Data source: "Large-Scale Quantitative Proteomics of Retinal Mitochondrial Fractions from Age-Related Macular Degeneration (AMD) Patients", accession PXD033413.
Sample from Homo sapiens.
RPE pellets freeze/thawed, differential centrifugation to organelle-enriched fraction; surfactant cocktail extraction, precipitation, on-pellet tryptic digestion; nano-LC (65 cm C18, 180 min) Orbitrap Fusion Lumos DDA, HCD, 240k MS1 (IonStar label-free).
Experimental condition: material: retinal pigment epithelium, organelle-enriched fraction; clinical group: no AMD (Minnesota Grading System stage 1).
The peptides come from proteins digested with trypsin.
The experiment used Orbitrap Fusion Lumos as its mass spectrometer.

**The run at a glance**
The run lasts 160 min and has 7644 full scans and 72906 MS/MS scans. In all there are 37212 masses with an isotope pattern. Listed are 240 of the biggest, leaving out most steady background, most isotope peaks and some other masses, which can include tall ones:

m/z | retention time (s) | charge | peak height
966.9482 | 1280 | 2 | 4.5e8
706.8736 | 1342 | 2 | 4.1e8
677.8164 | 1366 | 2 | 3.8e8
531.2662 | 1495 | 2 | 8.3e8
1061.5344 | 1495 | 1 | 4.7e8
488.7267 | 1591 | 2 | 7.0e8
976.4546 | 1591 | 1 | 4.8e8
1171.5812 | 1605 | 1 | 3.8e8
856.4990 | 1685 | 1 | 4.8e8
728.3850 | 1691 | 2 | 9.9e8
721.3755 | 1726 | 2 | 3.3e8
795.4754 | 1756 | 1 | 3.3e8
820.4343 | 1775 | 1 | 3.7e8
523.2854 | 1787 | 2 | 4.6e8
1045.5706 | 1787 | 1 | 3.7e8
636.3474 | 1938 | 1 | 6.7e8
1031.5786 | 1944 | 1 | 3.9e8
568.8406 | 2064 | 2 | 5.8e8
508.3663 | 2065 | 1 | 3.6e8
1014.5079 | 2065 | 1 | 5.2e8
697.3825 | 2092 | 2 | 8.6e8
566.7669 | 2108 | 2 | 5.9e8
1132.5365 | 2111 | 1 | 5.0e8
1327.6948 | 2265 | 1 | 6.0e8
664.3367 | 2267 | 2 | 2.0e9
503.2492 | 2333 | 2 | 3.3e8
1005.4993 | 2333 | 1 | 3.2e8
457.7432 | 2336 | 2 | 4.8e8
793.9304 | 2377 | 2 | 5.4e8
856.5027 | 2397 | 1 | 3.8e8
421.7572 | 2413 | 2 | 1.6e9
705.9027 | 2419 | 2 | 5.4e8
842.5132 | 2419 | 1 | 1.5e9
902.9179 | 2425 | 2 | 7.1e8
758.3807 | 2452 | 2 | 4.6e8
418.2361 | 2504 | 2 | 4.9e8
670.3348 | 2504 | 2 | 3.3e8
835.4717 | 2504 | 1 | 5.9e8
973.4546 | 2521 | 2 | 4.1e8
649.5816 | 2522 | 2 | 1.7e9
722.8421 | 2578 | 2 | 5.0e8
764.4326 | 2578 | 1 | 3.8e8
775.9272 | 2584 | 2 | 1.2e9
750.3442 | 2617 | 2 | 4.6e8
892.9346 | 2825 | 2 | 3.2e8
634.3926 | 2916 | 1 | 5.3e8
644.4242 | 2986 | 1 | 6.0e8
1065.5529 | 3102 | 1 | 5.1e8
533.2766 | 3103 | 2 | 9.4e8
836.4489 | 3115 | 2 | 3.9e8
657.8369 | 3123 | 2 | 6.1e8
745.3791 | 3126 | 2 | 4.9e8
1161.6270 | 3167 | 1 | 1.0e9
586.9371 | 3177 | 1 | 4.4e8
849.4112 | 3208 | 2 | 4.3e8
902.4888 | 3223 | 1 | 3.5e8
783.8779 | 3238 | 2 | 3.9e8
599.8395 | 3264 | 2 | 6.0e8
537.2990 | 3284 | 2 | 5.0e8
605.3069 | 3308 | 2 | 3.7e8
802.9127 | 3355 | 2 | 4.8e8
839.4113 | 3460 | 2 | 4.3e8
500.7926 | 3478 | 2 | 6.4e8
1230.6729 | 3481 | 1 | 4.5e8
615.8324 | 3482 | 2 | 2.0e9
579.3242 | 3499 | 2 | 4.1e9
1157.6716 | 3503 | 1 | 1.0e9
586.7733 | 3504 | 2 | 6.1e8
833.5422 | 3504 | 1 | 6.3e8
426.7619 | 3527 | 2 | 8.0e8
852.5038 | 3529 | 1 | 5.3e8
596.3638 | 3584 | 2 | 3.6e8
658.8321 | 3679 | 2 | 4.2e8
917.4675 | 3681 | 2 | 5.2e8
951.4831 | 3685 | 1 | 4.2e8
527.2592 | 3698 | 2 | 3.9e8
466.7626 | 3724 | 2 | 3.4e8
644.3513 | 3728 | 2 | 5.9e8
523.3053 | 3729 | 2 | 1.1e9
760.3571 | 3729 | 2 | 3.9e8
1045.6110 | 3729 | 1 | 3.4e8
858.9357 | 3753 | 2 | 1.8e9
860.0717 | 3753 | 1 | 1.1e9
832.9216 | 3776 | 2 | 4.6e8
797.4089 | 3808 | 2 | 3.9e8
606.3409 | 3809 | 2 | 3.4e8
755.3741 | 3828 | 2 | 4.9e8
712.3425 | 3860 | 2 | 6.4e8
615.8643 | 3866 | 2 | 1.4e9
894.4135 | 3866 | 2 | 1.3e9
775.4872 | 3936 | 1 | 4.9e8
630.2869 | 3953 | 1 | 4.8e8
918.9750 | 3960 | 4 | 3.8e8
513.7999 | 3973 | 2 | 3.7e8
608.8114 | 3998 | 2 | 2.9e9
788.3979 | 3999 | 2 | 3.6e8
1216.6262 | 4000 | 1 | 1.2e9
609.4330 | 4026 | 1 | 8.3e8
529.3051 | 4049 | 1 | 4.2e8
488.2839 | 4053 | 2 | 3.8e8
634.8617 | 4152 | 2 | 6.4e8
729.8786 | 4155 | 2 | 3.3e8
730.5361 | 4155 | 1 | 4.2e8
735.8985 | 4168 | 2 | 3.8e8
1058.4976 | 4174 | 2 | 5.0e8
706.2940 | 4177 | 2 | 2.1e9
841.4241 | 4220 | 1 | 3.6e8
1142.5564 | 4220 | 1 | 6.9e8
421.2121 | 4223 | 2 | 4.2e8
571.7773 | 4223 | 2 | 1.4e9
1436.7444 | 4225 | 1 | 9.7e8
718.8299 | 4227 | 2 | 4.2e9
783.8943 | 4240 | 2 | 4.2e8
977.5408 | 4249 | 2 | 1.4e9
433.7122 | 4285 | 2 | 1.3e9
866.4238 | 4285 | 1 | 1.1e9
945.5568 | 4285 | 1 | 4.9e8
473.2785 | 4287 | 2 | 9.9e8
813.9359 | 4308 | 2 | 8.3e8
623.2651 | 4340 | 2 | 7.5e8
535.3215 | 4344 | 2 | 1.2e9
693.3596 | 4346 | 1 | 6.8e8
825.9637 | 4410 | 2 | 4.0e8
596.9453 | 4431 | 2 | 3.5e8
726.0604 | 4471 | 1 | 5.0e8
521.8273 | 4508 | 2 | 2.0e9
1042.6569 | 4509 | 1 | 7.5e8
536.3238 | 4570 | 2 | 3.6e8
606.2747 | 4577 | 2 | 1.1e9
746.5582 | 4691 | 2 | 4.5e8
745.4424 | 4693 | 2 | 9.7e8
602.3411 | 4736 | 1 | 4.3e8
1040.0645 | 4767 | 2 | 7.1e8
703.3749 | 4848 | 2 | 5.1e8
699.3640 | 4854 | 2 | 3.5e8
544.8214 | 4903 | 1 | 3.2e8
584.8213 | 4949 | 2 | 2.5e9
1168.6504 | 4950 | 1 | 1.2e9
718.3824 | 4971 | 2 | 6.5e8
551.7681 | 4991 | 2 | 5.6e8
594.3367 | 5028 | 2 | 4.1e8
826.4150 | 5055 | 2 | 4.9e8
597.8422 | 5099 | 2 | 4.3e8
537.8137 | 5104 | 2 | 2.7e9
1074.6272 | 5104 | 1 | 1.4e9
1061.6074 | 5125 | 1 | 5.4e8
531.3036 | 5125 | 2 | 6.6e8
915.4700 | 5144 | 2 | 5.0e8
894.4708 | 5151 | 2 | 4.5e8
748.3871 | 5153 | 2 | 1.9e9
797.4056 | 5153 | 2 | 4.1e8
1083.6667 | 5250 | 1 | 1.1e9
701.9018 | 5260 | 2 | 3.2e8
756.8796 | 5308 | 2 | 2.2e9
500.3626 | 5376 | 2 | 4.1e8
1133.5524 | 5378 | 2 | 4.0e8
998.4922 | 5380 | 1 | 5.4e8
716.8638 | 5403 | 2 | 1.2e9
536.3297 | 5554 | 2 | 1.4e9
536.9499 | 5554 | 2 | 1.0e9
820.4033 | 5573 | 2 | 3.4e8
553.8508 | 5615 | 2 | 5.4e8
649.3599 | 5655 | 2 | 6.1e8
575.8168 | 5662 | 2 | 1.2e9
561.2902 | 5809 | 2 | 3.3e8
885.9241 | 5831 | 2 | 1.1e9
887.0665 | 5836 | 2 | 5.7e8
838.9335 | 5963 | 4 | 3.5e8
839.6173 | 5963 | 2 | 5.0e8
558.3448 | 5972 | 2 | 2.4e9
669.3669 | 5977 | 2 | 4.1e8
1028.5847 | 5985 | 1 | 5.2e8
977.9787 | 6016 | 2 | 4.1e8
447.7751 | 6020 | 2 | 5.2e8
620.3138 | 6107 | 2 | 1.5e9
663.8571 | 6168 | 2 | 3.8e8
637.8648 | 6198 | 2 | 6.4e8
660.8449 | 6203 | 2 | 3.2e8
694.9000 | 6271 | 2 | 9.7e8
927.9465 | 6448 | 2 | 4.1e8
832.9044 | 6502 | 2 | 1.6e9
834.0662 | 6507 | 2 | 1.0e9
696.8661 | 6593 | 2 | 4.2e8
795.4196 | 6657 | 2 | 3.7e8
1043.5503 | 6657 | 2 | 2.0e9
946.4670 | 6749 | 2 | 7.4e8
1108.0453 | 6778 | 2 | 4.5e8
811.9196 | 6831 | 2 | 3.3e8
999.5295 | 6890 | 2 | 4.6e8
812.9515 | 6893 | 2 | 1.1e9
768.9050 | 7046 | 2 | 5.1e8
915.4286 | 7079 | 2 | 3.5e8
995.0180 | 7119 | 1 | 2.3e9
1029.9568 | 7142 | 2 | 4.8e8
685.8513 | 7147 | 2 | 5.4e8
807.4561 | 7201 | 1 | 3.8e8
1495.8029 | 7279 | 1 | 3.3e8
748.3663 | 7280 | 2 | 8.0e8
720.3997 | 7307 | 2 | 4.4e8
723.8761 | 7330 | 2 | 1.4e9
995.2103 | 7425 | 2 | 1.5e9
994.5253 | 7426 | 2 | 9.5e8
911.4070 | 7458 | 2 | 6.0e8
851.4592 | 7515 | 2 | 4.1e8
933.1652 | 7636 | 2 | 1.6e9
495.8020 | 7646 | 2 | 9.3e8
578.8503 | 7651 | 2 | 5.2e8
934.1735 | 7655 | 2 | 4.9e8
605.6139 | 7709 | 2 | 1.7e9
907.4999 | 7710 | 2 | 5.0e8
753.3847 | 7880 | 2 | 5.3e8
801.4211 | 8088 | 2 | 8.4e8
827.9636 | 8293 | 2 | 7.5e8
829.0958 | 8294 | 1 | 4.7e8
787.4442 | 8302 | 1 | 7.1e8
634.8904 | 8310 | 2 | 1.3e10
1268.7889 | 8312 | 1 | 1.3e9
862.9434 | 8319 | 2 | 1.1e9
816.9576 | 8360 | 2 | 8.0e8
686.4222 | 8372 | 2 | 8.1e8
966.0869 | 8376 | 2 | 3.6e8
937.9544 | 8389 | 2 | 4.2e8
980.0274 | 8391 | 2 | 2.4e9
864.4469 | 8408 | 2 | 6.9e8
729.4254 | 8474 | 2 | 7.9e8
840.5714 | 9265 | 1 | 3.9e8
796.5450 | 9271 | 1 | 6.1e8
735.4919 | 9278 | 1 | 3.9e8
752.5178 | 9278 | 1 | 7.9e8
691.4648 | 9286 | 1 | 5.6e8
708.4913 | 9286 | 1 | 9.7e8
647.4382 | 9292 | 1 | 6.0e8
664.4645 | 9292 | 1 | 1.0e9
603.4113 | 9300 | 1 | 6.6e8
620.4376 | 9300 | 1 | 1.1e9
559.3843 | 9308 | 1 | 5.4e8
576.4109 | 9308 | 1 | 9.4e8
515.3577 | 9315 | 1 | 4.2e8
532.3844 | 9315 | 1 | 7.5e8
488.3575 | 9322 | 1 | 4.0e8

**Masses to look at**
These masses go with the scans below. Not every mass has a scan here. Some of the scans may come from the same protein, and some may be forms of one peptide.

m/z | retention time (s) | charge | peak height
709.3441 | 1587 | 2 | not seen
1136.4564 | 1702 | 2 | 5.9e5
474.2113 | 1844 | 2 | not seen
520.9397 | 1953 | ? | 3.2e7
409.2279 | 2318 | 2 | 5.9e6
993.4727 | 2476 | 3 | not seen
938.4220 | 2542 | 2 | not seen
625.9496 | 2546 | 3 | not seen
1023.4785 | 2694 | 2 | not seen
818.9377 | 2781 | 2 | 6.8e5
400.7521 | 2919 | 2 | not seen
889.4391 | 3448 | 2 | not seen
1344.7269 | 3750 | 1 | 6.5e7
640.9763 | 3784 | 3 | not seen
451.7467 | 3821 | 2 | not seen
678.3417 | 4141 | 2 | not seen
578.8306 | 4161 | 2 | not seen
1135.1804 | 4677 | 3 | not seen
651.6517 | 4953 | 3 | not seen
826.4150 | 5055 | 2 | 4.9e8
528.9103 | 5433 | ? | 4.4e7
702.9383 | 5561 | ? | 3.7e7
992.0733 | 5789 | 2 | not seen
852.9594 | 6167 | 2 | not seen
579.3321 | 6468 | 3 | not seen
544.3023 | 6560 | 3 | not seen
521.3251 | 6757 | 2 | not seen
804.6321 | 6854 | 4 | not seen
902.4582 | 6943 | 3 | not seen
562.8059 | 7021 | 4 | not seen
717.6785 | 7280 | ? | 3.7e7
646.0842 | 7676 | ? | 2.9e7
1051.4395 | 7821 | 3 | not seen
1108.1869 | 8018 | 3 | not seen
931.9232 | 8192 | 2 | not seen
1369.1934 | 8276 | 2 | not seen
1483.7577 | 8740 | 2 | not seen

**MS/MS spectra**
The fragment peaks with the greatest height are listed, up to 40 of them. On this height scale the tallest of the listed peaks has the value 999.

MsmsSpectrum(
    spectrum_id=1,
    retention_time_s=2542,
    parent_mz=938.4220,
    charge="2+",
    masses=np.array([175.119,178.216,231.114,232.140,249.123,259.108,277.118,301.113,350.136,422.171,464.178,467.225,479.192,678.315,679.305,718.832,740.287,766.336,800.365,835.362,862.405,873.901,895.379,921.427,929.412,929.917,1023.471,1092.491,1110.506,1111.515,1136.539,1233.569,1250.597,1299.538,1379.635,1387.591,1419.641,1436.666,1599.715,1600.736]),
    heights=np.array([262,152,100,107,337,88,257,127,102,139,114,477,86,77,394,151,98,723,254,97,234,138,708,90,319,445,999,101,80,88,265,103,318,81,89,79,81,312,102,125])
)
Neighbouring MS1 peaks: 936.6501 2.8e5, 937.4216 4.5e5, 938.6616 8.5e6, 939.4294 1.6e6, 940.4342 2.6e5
What each peak is: 175.119 = y1+ +R; 467.225 = y3+ +YE; 679.305 = y5+ +PD; 766.336 = y6+ +S; 895.379 = y7+ +E; 1023.471 = y8+ +K; 1250.597 = y10+ +NI; 1379.635 = y11+ +E; 1436.666 = y12+ +G; 718.832 = y12++; 1599.715 = y13+ +Y; 800.365 = y13++; 873.901 = y14++ +F; 277.118 = b2+ +EF; 740.287 = b6+; 1110.506 = b9+ +IKE; 1233.569 = y10-NH3+; 1419.641 = y12-NH3+; 259.108 = b2-H2O+; 422.171 = b3-H2O+; 479.192 = b4-H2O+; 835.362 = b7-H2O+; 1092.491 = b9-H2O+; 249.123 = a2+; 929.412 = parent-H2O++; 301.113 = internal GEN; 350.136 = internal YGE; 464.178 = internal YGEN; 929.917 = parent-H2O++ iso1; 1111.515 = b9+ iso1
Peptide call: EFYGENIKESPDYER (prob. 0.99)

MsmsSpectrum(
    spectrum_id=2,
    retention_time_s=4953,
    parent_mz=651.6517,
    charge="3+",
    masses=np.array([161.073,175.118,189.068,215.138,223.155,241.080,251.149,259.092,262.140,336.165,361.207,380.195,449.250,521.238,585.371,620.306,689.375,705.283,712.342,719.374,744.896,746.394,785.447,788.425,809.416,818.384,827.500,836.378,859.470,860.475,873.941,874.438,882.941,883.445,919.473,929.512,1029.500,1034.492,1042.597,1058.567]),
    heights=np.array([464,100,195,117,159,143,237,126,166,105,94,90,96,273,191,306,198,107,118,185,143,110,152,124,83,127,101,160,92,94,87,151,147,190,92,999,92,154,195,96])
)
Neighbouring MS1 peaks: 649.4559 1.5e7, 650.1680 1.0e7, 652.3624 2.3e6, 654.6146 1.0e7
What each peak is: 262.140 = y2+ +DK; 361.207 = y3+ +V; 521.238 = y4+ +C(+57.02); 620.306 = y5+ +V; 719.374 = y6+ +V; 929.512 = y8+ +PL; 1042.597 = y9+ +L; 689.375 = y12++ +PTH; 882.941 = y15++ +EEE; 189.068 = b2+ +GM; 744.896 = y13-H2O++; 809.416 = y14-H2O++; 873.941 = y15-H2O++; 874.438 = y15-NH3++; 161.073 = a2+; 223.155 = internal HL-CO; 241.080 = internal EE-H2O; 251.149 = internal HL; 259.092 = internal EE; 336.165 = internal PTH; 449.250 = internal PTHL; 883.445 = y15++ iso1
Peptide call: GMEEEPTHLPLVVC(+57.02)VDK (prob. 0.99)

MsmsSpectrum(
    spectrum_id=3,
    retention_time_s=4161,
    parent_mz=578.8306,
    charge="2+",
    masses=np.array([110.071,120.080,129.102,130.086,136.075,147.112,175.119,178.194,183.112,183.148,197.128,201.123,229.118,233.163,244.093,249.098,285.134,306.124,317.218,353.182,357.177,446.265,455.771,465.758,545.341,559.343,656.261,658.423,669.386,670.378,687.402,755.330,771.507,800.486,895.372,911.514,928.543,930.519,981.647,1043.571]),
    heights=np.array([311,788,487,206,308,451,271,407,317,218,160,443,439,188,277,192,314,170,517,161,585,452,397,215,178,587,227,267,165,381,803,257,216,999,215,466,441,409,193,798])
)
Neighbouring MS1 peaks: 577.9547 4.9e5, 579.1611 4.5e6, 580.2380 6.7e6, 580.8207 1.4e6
What each peak is: 147.112 = y1+ +K; 317.218 = y3+ +GL; 559.343 = y5+ +LE; 687.402 = y6+ +Q; 800.486 = y7+ +L; 928.543 = y8+ +Q; 1043.571 = y9+ +D; 229.118 = b2+ +LD; 357.177 = b3+ +Q; 129.102 = y1-H2O+; 130.086 = y1-NH3+; 669.386 = y6-H2O+; 670.378 = y6-NH3+; 911.514 = y8-NH3+; 455.771 = y8-H2O++; 201.123 = a2+; 244.093 = internal DQ
Peptide call: LDQLQLEGLK (prob. 0.99)

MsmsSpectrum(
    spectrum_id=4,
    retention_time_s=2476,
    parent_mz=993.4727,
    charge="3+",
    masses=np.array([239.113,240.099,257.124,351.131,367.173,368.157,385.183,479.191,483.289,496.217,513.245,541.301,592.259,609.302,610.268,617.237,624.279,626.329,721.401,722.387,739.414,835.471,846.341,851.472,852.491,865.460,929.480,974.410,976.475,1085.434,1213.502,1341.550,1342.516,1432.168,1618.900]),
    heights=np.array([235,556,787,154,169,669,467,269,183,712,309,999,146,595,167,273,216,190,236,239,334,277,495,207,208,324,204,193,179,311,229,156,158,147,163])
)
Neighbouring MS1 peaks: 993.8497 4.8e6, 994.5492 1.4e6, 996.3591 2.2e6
What each peak is: 617.237 = y5+; 846.341 = y7+ +TQ; 974.410 = y8+ +Q; 257.124 = b2+ +QQ; 385.183 = b3+ +Q; 513.245 = b4+ +Q; 626.329 = b5+ +L; 739.414 = b6+ +L; 852.491 = b7+ +I; 479.191 = y8-NH3++; 1085.434 = y9-NH3+; 1213.502 = y10-NH3+; 1341.550 = y11-NH3+; 239.113 = b2-H2O+; 240.099 = b2-NH3+; 367.173 = b3-H2O+; 368.157 = b3-NH3+; 496.217 = b4-NH3+; 609.302 = b5-NH3+; 721.401 = b6-H2O+; 722.387 = b6-NH3+; 835.471 = b7-NH3+
Peptide call: QQQQLLIQQQQQQQQQQTQQN(+0.98)HMS (prob. 0.75) or QQQQLLIQQQQQQQQQQTQQ(+0.98)NHMS (prob. 0.15)
The site of the modification is ambiguous.

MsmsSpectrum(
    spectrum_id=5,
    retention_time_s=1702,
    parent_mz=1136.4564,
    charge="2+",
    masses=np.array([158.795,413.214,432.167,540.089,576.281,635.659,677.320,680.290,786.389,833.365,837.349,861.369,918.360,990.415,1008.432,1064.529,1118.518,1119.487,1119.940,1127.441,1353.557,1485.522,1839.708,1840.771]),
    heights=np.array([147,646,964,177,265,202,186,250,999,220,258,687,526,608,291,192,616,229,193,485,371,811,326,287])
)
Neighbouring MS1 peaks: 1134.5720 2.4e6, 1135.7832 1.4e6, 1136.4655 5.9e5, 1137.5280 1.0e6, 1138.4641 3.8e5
What each peak is: 786.389 = y6+; 1353.557 = y10+; 432.167 = b3+ +C(+57.02)RD; 918.360 = b7+; 1485.522 = b11+; 1127.441 = parent-NH3++
Peptide call: C(+57.02)RDPHHDYC(+57.02)EDWPEAQR via the M+1 peak (prob. 0.60) or another sequence or form (prob. 0.40)

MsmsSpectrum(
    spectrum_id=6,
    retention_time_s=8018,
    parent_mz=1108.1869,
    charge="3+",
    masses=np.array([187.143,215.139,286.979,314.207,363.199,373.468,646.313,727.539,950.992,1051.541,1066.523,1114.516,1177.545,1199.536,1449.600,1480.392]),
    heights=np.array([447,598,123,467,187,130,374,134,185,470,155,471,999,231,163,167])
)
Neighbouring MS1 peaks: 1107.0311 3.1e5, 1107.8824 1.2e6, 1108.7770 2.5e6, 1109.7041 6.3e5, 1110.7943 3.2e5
What each peak is: 363.199 = y3+ +STR; 646.313 = y6+ +PAD; 1177.545 = y11+; 1114.516 = y20++; 215.139 = b2+ +TL; 314.207 = b3+ +V; 187.143 = a2+
Peptide call: TLVLGFYDDAPPQDHFLTDPAFSEPADSTR (prob. 0.60) or another sequence or form (prob. 0.40)

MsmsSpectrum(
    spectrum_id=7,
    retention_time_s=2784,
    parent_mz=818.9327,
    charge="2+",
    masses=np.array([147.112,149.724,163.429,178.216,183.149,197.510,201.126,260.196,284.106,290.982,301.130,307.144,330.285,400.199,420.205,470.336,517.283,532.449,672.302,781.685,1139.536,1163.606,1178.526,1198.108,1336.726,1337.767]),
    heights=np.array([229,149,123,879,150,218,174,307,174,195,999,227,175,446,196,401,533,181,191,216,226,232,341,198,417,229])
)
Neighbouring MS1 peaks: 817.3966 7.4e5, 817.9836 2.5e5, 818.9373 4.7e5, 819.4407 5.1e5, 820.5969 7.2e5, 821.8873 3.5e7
What each peak is: 147.112 = y1+ +K; 260.196 = y2+ +L; 470.336 = y4+ +PI; 1336.726 = y12+; 301.130 = b2+ +YH; 400.199 = b3+ +V
Peptide call: YHVMANHNSLPILK (prob. 0.90)

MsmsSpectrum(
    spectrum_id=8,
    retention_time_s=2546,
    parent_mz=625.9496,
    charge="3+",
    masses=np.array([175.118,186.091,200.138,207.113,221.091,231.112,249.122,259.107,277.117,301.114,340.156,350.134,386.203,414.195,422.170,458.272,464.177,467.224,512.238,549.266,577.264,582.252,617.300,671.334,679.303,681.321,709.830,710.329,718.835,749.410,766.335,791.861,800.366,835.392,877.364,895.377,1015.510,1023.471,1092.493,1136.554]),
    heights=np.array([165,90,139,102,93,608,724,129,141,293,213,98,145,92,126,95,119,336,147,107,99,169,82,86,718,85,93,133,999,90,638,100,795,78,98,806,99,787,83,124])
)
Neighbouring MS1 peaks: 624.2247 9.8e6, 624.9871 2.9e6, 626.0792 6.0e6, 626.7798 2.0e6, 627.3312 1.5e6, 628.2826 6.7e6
Same neutral mass as scan 1, at another charge and at about the same time. Recurring here: scan 1's y1+, y3+, y5+, y6+, y7+, y8+, y12++ and y13++.
What each peak is: 175.118 = y1+ +R; 467.224 = y3+ +YE; 582.252 = y4+ +D; 679.303 = y5+ +P; 340.156 = y5++; 766.335 = y6+ +S; 895.377 = y7+ +E; 1023.471 = y8+ +K; 512.238 = y8++; 1136.554 = y9+ +I; 718.835 = y12++ +GEN; 800.366 = y13++ +Y; 277.117 = b2+ +EF; 877.364 = y7-H2O+; 681.321 = y11-H2O++; 709.830 = y12-H2O++; 259.107 = b2-H2O+; 422.170 = b3-H2O+; 1092.493 = b9-H2O+; 249.122 = a2+; 221.091 = internal YG; 301.114 = internal GEN; 350.134 = internal YGE; 414.195 = internal GENI; 464.177 = internal YGEN; 710.329 = y12-H2O++ iso1
Peptide call: EFYGENIKESPDYER (prob. 0.99)

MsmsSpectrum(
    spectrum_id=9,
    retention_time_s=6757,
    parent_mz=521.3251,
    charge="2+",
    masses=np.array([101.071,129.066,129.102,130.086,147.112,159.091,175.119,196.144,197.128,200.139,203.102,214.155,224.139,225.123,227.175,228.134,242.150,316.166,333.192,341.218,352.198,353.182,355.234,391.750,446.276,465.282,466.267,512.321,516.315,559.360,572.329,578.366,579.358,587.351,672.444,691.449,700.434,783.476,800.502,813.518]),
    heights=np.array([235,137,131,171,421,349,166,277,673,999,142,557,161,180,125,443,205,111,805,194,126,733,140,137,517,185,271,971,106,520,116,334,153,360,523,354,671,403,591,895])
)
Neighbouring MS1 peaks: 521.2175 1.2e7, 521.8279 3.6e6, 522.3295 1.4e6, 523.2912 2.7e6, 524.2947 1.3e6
What each peak is: 147.112 = y1+ +K; 333.192 = y2+ +W; 446.276 = y3+ +L; 559.360 = y4+ +L; 672.444 = y5+ +L; 800.502 = y6+ +Q; 242.150 = b2+ +QI; 129.102 = y1-H2O+; 130.086 = y1-NH3+; 316.166 = y2-NH3+; 783.476 = y6-NH3+; 224.139 = b2-H2O+; 225.123 = b2-NH3+; 352.198 = b3-H2O+; 353.182 = b3-NH3+; 465.282 = b4-H2O+; 466.267 = b4-NH3+; 578.366 = b5-H2O+; 691.449 = b6-H2O+; 101.071 = a1+; 214.155 = a2+; 512.321 = parent-H2O++; 227.175 = internal LL; 355.234 = internal IQL; 159.091 = immonium W
Peptide call: QIQLLLWK (prob. 0.50) or QLQLLLWK (prob. 0.50)
The sequence fits with Ile and with Leu.
Probable second peptide in the scan: NIIIALIDR (2+, m/z 520.83): 175.119 = y1+; 228.134 = b2+; 341.218 = b3+; 516.315 = y4+; 587.351 = y5+; 700.434 = y6+; 813.518 = y7+

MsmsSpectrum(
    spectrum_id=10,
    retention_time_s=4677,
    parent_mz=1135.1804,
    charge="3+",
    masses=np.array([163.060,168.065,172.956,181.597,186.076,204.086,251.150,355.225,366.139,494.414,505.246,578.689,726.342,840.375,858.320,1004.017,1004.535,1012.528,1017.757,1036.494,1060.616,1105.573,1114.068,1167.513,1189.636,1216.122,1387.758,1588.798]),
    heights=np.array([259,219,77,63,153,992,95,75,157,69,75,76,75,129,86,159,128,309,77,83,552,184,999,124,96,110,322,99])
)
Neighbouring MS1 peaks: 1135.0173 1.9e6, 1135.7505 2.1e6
What each peak is: 1060.616 = y10+; 1189.636 = y11+ +E; 1387.758 = y13+ +PT; 251.150 = b2+ +HL; 505.246 = b5-H2O+; 1588.798 = b15-H2O+; 168.065 = HexNAc-2H2O; 186.076 = HexNAc-H2O; 204.086 = HexNAc; 366.139 = HexHexNAc; 1012.528 = Y0++; 1114.068 = Y1++
Peptide call: HLN(+1378.48)ASNPTEPATIIFTAAR via the M+1 peak (prob. 0.90)

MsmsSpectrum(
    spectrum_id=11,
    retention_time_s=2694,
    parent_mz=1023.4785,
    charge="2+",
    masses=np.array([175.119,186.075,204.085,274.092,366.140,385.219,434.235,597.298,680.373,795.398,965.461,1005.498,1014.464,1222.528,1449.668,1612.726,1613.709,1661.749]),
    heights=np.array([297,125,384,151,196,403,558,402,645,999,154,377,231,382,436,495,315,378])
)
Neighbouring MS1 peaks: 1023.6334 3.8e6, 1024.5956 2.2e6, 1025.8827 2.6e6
What each peak is: 175.119 = y1+ +R; 434.235 = y4+ +AST; 965.461 = y9+; 1222.528 = y11+ +PC(+57.02); 1449.668 = y13+ +IN; 1661.749 = y15+ +PD; 385.219 = b3+ +LRD; 597.298 = b5+ +PD; 1612.726 = b14+; 1014.464 = parent-H2O++
Peptide call: LRDPDINPC(+57.02)LSESDASTR (prob. 0.90)

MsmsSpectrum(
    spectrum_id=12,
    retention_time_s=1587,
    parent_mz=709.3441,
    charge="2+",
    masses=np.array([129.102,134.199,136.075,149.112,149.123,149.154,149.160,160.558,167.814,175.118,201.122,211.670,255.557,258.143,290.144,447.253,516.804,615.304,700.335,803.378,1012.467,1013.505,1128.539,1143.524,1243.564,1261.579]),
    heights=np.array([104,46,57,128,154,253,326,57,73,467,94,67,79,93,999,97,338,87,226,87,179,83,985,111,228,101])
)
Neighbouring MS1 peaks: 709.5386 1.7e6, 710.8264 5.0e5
What each peak is: 175.118 = y1+ +R; 290.144 = y2+ +D; 615.304 = y5+ +PLD; 258.143 = b3+ +SAV; 803.378 = b8+; 1013.505 = b10+ +PL; 1128.539 = b11+ +D; 1243.564 = b12+ +D; 1012.467 = y9-NH3+; 1143.524 = y10-NH3+; 700.335 = parent-H2O++
Peptide call: SAVMSGNRPLDDR (prob. 0.90)

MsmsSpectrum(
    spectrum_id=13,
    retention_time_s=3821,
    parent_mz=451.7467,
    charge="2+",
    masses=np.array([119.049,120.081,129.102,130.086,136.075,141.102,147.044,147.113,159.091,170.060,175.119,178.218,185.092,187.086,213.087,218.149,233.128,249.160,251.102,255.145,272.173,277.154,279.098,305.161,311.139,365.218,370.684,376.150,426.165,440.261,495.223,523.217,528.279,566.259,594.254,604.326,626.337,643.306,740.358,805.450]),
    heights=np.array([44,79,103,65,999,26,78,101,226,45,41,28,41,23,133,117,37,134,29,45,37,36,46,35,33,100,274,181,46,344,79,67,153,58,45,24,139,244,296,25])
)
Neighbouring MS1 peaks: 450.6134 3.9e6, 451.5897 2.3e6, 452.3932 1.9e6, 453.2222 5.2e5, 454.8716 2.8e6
What each peak is: 175.119 = y1+ +R; 272.173 = y2+ +P; 440.261 = y4+ +PA; 626.337 = y5+ +W; 277.154 = b2+ +YL; 255.145 = y2-NH3+; 305.161 = y5-NH3++; 249.160 = a2+; 136.075 = immonium Y; 159.091 = immonium W
Peptide call: YLWPAPR (prob. 0.95)

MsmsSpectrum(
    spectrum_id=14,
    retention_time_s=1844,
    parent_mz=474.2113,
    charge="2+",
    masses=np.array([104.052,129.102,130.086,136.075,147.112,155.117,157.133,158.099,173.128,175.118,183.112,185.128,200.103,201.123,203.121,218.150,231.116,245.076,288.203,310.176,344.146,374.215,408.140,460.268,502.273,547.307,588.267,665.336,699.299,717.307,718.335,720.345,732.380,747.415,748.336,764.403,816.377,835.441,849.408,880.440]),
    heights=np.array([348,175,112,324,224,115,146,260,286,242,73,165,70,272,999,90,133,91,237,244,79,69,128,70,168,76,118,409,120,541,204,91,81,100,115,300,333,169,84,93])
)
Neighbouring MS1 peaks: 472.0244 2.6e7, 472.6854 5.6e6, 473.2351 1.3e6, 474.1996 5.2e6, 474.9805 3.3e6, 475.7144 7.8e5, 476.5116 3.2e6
What each peak is: 147.112 = y1+ +K; 310.176 = y2+ +Y; 588.267 = y4+ +DY; 717.307 = y5+ +E; 816.377 = y6+ +V; 231.116 = b2+ +MV; 129.102 = y1-H2O+; 130.086 = y1-NH3+; 699.299 = y5-H2O+; 203.121 = a2+; 245.076 = internal ED; 344.146 = internal VED; 408.140 = internal EDY; 104.052 = immonium M; 136.075 = immonium Y
Peptide call: MVEDYYK (prob. 0.99)
Probable second peptide in the scan: LAVYQAGAR (2+, m/z 474.77): 175.118 = y1+; 185.128 = b2+; 374.215 = y4+; 502.273 = y5+; 665.336 = y6+; 764.403 = y7+; 835.441 = y8+

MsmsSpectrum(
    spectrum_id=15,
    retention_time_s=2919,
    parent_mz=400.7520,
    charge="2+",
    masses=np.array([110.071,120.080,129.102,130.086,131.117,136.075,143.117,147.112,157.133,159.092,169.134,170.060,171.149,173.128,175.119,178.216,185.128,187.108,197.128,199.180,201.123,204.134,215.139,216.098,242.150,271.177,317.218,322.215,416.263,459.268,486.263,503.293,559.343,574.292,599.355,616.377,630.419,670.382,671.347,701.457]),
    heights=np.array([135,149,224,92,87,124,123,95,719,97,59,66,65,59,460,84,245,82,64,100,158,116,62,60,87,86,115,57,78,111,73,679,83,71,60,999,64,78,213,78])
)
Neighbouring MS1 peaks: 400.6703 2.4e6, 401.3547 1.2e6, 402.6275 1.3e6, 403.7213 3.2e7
What each peak is: 175.119 = y1+ +R; 416.263 = y3+ +QL; 503.293 = y4+ +S; 616.377 = y5+ +L; 185.128 = b2+ +AL; 271.177 = y2-NH3+; 486.263 = y4-NH3+; 599.355 = y5-NH3+; 157.133 = a2+; 173.128 = internal LS-CO; 201.123 = internal LS; 216.098 = internal SQ; 242.150 = internal QL
Peptide call: ALLSQLR (prob. 0.95)

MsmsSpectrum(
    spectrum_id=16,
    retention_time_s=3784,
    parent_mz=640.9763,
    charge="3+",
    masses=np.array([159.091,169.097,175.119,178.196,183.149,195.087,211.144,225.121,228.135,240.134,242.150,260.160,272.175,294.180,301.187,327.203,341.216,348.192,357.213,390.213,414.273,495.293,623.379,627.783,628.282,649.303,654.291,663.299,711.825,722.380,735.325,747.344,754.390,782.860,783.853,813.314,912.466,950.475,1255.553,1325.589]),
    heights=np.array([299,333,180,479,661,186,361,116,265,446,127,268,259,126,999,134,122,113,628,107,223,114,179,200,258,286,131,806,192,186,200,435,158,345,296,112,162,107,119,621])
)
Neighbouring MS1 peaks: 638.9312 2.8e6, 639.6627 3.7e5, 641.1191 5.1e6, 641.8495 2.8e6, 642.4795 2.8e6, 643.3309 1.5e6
What each peak is: 260.160 = y2+ +LQ; 357.213 = y3+ +P; 950.475 = b7+; 627.783 = b10++ +C(+57.02)SG; 1325.589 = b11+ +A; 663.299 = b11++; 711.825 = b12++ +P; 747.344 = b13++ +A; 782.860 = b14++ +A; 242.150 = y2-H2O+; 654.291 = b11-H2O++; 272.175 = a2+; 240.134 = internal APA; 327.203 = internal LNV; 159.091 = immonium W; 628.282 = b10++ iso1
Peptide call: WLNVHYHC(+57.02)SGAPAAPLQ (prob. 0.90)

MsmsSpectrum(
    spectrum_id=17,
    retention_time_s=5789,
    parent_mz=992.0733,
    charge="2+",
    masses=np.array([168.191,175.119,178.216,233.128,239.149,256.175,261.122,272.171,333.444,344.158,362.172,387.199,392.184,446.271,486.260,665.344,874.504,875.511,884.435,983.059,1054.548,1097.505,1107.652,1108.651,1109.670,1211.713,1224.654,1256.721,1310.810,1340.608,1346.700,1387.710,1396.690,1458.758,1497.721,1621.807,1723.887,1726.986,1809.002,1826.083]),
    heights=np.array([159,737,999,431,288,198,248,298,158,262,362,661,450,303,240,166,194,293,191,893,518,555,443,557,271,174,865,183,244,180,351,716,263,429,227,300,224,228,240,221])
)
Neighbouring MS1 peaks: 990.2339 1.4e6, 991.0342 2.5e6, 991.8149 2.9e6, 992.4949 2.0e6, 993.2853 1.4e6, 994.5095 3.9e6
What each peak is: -
Peptide call: unidentified

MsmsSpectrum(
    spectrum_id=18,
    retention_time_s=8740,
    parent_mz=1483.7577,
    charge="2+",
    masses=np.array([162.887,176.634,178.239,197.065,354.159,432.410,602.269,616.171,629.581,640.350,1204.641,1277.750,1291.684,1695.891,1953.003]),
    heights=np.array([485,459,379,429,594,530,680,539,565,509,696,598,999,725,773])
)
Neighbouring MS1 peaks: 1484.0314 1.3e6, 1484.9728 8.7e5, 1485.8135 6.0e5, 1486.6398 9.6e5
What each peak is: 1204.641 = y10+; 1291.684 = y11+ +S; 1695.891 = y15+; 602.269 = b5+
Peptide call: ELEETLADLGLSSFGISDTPLEEIFLK (prob. 0.60) or another sequence or form (prob. 0.40)

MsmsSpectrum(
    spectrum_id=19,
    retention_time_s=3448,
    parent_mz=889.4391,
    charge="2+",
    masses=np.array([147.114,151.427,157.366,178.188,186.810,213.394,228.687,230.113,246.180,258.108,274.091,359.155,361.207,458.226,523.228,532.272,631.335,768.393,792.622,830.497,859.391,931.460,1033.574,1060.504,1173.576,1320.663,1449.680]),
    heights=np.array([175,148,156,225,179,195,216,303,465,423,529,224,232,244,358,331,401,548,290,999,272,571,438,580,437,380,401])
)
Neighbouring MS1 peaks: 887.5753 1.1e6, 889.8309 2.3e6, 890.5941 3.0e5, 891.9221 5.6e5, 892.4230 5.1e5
What each peak is: 147.114 = y1+ +K; 246.180 = y2+ +V; 361.207 = y3+ +D; 532.272 = y5+ +NG; 631.335 = y6+ +V; 768.393 = y7+ +H; 931.460 = y8+ +Y; 1060.504 = y9+ +E; 1173.576 = y10+ +L; 1320.663 = y11+ +F; 1449.680 = y12+ +E; 458.226 = b4+; 230.113 = internal TQ; 258.108 = internal QE; 359.155 = internal TQE
Peptide call: VTQEFLEYHVNGDVK (prob. 0.99)

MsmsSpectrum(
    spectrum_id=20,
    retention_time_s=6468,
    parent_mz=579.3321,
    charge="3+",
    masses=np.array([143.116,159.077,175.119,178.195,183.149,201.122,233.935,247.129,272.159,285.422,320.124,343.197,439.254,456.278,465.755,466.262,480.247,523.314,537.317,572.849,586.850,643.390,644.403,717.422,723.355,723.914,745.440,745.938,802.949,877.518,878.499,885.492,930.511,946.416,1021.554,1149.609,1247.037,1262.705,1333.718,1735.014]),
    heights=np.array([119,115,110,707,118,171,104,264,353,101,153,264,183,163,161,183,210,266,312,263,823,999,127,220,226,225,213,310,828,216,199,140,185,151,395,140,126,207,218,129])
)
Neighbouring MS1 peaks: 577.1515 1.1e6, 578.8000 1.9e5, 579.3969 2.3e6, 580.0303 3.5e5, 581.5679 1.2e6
What each peak is: 247.129 = y2+ +DL; 159.077 = b2+ +SA; 272.159 = b3+ +L; 343.197 = b4+ +A; 456.278 = b5+ +L; 439.254 = b8++ +QHR; 537.317 = b10++ +PV; 586.850 = b11++ +V; 643.390 = b12++ +L; 745.440 = b14++ +FG; 802.949 = b15++ +D; 1262.705 = y11-H2O+; 723.914 = y13-H2O++; 320.124 = internal FGD; 745.938 = b14++ iso1
Peptide call: SALALQHRPVVLFGDL (prob. 0.99)

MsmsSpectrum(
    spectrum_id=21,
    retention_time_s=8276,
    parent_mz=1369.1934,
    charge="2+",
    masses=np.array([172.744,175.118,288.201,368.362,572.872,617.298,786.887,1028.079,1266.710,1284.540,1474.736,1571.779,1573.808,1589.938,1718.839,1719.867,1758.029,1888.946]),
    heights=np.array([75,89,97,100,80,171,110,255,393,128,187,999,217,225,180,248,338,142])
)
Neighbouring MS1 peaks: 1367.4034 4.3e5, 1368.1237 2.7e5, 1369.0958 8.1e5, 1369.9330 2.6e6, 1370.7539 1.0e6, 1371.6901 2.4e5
What each peak is: 175.118 = y1+ +R; 288.201 = y2+ +I; 1474.736 = y14+; 1571.779 = y15+ +P; 1718.839 = y16+ +F; 1888.946 = y18+ +GL; 617.298 = b6-H2O+
Peptide call: TTTMSILTGLFPPTSGSATIYGHDIR (prob. 0.60) or another sequence or form (prob. 0.40)

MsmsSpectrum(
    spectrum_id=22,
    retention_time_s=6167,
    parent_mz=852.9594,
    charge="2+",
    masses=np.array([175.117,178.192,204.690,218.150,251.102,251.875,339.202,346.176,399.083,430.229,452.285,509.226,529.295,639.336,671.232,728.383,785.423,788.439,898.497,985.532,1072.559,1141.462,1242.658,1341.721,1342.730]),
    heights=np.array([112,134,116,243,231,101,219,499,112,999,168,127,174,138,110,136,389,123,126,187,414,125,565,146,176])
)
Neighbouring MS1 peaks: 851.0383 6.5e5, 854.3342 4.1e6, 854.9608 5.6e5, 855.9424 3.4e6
What each peak is: 218.150 = y2+ +AK; 430.229 = y4+ +PD; 529.295 = y5+ +V; 728.383 = y7+ +AQ; 785.423 = y8+ +G; 898.497 = y9+ +L; 985.532 = y10+ +S; 1072.559 = y11+ +S; 1242.658 = y13+ +GL; 1341.721 = y14+ +V; 251.102 = b2+ +YS; 639.336 = y6-H2O+; 346.176 = b3-H2O+; 1342.730 = y14+ iso1
Peptide call: YSIVGLSSLGAQVPDAK (prob. 0.99)

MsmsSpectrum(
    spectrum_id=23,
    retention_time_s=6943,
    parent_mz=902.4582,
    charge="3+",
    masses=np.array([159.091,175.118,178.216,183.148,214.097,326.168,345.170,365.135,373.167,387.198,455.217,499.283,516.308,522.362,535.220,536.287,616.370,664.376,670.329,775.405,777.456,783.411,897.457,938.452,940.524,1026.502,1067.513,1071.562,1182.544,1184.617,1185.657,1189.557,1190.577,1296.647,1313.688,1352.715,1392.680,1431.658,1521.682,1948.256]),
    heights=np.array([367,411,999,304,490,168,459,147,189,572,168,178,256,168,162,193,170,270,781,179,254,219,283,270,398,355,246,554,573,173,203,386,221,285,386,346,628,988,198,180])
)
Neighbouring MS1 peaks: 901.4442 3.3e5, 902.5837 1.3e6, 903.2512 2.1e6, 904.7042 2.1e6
What each peak is: 516.308 = y4+; 775.405 = y6+ +C(+57.02)V; 1067.513 = y8+ +EY; 1182.544 = y9+ +D; 1392.680 = y11+ +PI; 664.376 = b6+; 777.456 = b7+ +I; 940.524 = b8+ +Y; 1071.562 = b9+ +M; 536.287 = b9++; 1313.688 = b11+ +IE; 499.283 = y4-NH3+; 1296.647 = b11-NH3+; 326.168 = internal PID
Peptide call: KHGLEVIYMIEPIDEYC(+57.02)VQQLK (prob. 0.90)
Probable second peptide in the scan: WWNQYENLPWPDR (2+, m/z 902.41): 175.118 = y1+; 373.167 = b2+; 387.198 = y3+; 670.329 = y5+; 783.411 = y6+; 897.457 = y7+; 1026.502 = y8+; 1189.557 = y9+; 1431.658 = y11+

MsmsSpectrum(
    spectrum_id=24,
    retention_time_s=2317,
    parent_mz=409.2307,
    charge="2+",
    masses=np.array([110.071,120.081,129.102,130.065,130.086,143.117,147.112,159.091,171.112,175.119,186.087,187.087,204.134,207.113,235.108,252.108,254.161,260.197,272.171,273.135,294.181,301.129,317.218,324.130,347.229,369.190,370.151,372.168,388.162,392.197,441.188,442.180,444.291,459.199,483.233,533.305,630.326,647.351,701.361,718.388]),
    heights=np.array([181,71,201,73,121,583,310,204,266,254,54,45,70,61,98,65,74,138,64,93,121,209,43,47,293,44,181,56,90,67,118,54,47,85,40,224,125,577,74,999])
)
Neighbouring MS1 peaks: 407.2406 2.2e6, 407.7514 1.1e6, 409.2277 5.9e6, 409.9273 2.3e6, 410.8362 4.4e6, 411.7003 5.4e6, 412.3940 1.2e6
What each peak is: 147.112 = y1+ +K; 260.197 = y2+ +I; 347.229 = y3+ +S; 533.305 = y4+ +W; 647.351 = y5+ +N; 718.388 = y6+ +A; 171.112 = b2+ +VA; 129.102 = y1-H2O+; 130.086 = y1-NH3+; 630.326 = y5-NH3+; 701.361 = y6-NH3+; 143.117 = a2+; 186.087 = internal AN; 273.135 = internal NW-CO; 301.129 = internal NW; 370.151 = internal NWS-H2O; 372.168 = internal ANW; 388.162 = internal NWS; 459.199 = internal ANWS; 159.091 = immonium W
Peptide call: VANWSIK (prob. 0.99)

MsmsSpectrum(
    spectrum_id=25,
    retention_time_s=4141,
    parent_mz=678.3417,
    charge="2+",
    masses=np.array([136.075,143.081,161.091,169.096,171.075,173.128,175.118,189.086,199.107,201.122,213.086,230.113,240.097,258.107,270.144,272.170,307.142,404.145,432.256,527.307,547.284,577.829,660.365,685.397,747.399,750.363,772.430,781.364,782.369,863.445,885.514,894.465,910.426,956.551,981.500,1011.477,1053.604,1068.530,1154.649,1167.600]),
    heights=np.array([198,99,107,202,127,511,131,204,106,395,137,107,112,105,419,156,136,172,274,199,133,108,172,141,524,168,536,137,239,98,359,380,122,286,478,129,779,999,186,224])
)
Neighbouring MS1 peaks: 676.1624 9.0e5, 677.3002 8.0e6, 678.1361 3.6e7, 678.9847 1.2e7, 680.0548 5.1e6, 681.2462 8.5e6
What each peak is: 175.118 = y1+ +R; 432.256 = y4+ +SVA; 547.284 = y5+ +D; 660.365 = y6+ +L; 747.399 = y7+ +S; 894.465 = y8+ +F; 981.500 = y9+ +S; 1068.530 = y10+ +S; 1167.600 = y11+ +V; 189.086 = b2+ +ST; 171.075 = b2-H2O+; 270.144 = b3-H2O+; 161.091 = a2+
Peptide call: STVSSFSLDSVAR (prob. 0.99)
Probable second peptide in the scan: TVTPALSSNVLPR (2+, m/z 677.89): 201.122 = b2+; 272.170 = y2+; 685.397 = y6+; 772.430 = y7+; 885.514 = y8+; 956.551 = y9+; 1053.604 = y10+; 1154.649 = y11+

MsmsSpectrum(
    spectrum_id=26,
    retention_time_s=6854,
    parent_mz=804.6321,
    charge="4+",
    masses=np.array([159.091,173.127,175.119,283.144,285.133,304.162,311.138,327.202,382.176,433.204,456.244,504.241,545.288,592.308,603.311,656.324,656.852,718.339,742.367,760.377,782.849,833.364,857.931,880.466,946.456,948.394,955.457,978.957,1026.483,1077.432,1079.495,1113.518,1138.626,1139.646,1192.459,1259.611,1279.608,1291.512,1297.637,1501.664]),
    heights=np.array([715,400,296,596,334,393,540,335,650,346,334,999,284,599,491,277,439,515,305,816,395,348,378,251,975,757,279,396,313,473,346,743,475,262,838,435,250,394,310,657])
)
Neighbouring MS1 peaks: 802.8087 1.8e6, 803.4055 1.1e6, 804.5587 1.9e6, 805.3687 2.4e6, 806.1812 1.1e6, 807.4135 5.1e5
What each peak is: 175.119 = y1+ +R; 304.162 = y2+ +E; 433.204 = y3+ +E; 504.241 = y4+ +A; 603.311 = y5+ +V; 718.339 = y6+ +D; 833.364 = y7+ +D; 948.394 = y8+ +D; 1077.432 = y9+ +E; 1192.459 = y10+ +D; 1501.664 = y13+ +PIV; 978.957 = y17++; 285.133 = b2+ +HF; 545.288 = b4+ +FL; 760.377 = b6+ +SQ; 946.456 = b7+ +W; 1259.611 = b10+ +IAE; 857.931 = b14++; 742.367 = b6-H2O+; 327.202 = internal PTK; 456.244 = internal EPTK; 159.091 = immonium W
Peptide call: HFFLSQWIAEPTKEPIVDEDDDVAEER (prob. 0.99)

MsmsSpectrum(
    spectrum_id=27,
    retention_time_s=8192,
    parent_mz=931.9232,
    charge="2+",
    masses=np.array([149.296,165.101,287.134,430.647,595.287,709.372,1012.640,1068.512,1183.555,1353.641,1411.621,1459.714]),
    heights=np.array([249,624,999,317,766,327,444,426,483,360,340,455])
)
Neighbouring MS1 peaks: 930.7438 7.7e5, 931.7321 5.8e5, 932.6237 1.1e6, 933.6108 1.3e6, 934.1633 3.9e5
What each peak is: 595.287 = y4+; 1068.512 = y9+; 1183.555 = y10+ +D; 1353.641 = y12+ +GI
Peptide call: FC(+57.02)TTGIDGAMTIWDFK (prob. 0.90)

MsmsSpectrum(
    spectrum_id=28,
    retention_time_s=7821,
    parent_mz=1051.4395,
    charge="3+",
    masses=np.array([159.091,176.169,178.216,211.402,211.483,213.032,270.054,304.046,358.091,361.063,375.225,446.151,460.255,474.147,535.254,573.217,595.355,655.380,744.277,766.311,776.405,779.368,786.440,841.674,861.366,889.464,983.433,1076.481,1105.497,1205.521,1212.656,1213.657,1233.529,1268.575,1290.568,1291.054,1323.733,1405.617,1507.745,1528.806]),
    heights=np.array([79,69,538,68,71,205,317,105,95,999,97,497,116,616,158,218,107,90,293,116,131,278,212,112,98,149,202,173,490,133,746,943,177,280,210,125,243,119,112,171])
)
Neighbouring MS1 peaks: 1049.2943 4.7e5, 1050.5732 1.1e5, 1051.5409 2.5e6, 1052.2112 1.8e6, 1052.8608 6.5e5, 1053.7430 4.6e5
What each peak is: 375.225 = y3+ +LDK; 535.254 = y4+ +C(+57.02); 766.311 = y6+ +C(+57.02)A; 1105.497 = y9+ +PEL; 1268.575 = y10+ +Y; 1405.617 = y11+ +H; 983.433 = y16++; 1076.481 = y17++ +W; 1233.529 = y21++; 1290.568 = y22++ +N; 304.046 = b2+ +C(+39.99)C(+57.02); 361.063 = b3+ +G; 474.147 = b4+ +L; 573.217 = b5+ +V; 744.277 = b7+ +NG; 446.151 = a4+; 159.091 = immonium W
Peptide call: C(+39.99)C(+57.02)GLVNGAADWGNNFQHYPELC(+57.02)AC(+57.02)LDK (prob. 0.90)

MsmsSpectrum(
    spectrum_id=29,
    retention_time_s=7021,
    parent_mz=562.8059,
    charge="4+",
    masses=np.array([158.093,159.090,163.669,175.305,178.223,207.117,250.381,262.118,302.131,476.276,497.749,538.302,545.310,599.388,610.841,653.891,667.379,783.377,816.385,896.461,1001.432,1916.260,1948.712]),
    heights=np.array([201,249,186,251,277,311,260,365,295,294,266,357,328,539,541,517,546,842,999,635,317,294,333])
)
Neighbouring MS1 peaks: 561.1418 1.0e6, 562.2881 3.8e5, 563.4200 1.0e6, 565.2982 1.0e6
What each peak is: 538.302 = y4+; 816.385 = y6+ +YD; 610.841 = b10++; 667.379 = b11++ +I; 158.093 = y1-NH3+
Peptide call: RLEPTERPLQIVYDYLSR (prob. 0.60) or another sequence or form (prob. 0.40)

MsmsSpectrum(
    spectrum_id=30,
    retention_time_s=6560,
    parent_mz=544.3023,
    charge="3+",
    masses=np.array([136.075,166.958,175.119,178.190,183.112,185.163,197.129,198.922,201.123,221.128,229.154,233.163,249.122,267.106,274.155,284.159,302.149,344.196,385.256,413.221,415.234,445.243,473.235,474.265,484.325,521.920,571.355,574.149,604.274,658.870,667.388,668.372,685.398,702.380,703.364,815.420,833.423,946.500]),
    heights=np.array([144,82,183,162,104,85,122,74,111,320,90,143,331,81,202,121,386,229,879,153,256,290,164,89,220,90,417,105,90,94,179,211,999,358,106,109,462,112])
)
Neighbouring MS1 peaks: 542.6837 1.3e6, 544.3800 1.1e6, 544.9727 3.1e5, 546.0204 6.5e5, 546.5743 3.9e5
What each peak is: 175.119 = y1+ +R; 385.256 = y3+ +PL; 484.325 = y4+ +V; 571.355 = y5+ +S; 685.398 = y6+ +N; 474.265 = b4+; 702.380 = b6+ +ID; 833.423 = b7+ +M; 946.500 = b8+ +I; 667.388 = y6-H2O+; 668.372 = y6-NH3+; 815.420 = b7-H2O+; 197.129 = internal VP; 284.159 = internal SVP
Peptide call: KTPFIDMINSVPLR (prob. 0.99)

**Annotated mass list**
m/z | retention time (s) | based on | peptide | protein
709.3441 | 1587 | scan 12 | SAVMSGNRPLDDR | C1orf198
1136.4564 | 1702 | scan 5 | C(+57.02)RDPHHDYC(+57.02)EDWPEAQR via the M+1 peak (uncertain) | EMC8, if the peptide is right
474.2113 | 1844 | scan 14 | MVEDYYK | PLXNB2
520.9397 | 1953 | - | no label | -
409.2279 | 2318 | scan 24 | VANWSIK | ABCA4
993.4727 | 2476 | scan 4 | QQQQLLIQQQQQQQQQQTQQN(+0.98)HMS (site uncertain) | LIN7A
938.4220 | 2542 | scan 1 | EFYGENIKESPDYER | ALDH3A2
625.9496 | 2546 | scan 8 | EFYGENIKESPDYER | ALDH3A2
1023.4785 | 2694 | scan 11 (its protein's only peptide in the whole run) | LRDPDINPC(+57.02)LSESDASTR | CHCHD7 (rests on one peptide)
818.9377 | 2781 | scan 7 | YHVMANHNSLPILK | ZNF512
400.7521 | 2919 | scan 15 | ALLSQLR | SLC12A9
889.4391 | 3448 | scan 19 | VTQEFLEYHVNGDVK | MAN2B2
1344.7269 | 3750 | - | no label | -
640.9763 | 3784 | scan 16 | WLNVHYHC(+57.02)SGAPAAPLQ | CAMK2G
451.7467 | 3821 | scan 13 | YLWPAPR | MAN2B2
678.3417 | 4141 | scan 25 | STVSSFSLDSVAR | ABCA2
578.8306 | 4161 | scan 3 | LDQLQLEGLK | PNPLA8
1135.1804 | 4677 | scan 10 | HLN(+1378.48)ASNPTEPATIIFTAAR via the M+1 peak | TOR1AIP2
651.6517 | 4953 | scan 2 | GMEEEPTHLPLVVC(+57.02)VDK | ABCA2
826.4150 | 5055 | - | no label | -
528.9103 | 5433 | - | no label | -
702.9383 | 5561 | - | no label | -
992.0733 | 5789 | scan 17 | no label | -
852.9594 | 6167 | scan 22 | YSIVGLSSLGAQVPDAK | RPN2
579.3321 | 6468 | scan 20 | SALALQHRPVVLFGDL | MAN2B2
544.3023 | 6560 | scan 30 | KTPFIDMINSVPLR | GBA2
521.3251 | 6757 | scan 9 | QIQLLLWK (I or L uncertain) | ABCA4 (or a close relative)
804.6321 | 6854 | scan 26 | HFFLSQWIAEPTKEPIVDEDDDVAEER | ABCA4
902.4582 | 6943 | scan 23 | KHGLEVIYMIEPIDEYC(+57.02)VQQLK | HSP90AA1
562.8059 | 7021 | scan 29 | RLEPTERPLQIVYDYLSR (uncertain) | PHLPP2, if the peptide is right
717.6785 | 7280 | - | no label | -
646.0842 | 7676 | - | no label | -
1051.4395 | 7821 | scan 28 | C(+39.99)C(+57.02)GLVNGAADWGNNFQHYPELC(+57.02)AC(+57.02)LDK | TSPAN8
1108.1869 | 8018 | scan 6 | TLVLGFYDDAPPQDHFLTDPAFSEPADSTR (uncertain) | SLC12A9, if the peptide is right
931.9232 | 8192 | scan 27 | FC(+57.02)TTGIDGAMTIWDFK | ARPC1A
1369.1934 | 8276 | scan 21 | TTTMSILTGLFPPTSGSATIYGHDIR (uncertain) | ABCA2, if the peptide is right
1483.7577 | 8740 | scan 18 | ELEETLADLGLSSFGISDTPLEEIFLK (uncertain) | ABCA4, if the peptide is right

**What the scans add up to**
- Scans 2 and 25: 2 peptides of ATP-binding cassette sub-family A member 2 (ABCA2, Q9BZC7). These scans cover residues 144-156 and 978-994 of its 2435 residues. Scan 21 may belong here too.
- Scans 9, 24 and 26: 3 peptides of Retinal-specific phospholipid-transporting ATPase ABCA4 (ABCA4, P78363). These scans cover residues 6-13, 1899-1925 and 2050-2056 of its 2273 residues. 1 of the peptides could also come from a close relative. Scan 18 may belong here too.
- Scans 13, 19 and 20: 3 peptides of Epididymis-specific alpha-mannosidase (MAN2B2, Q9Y2E5). These scans cover residues 389-395, 613-627 and 838-853 of its 1009 residues.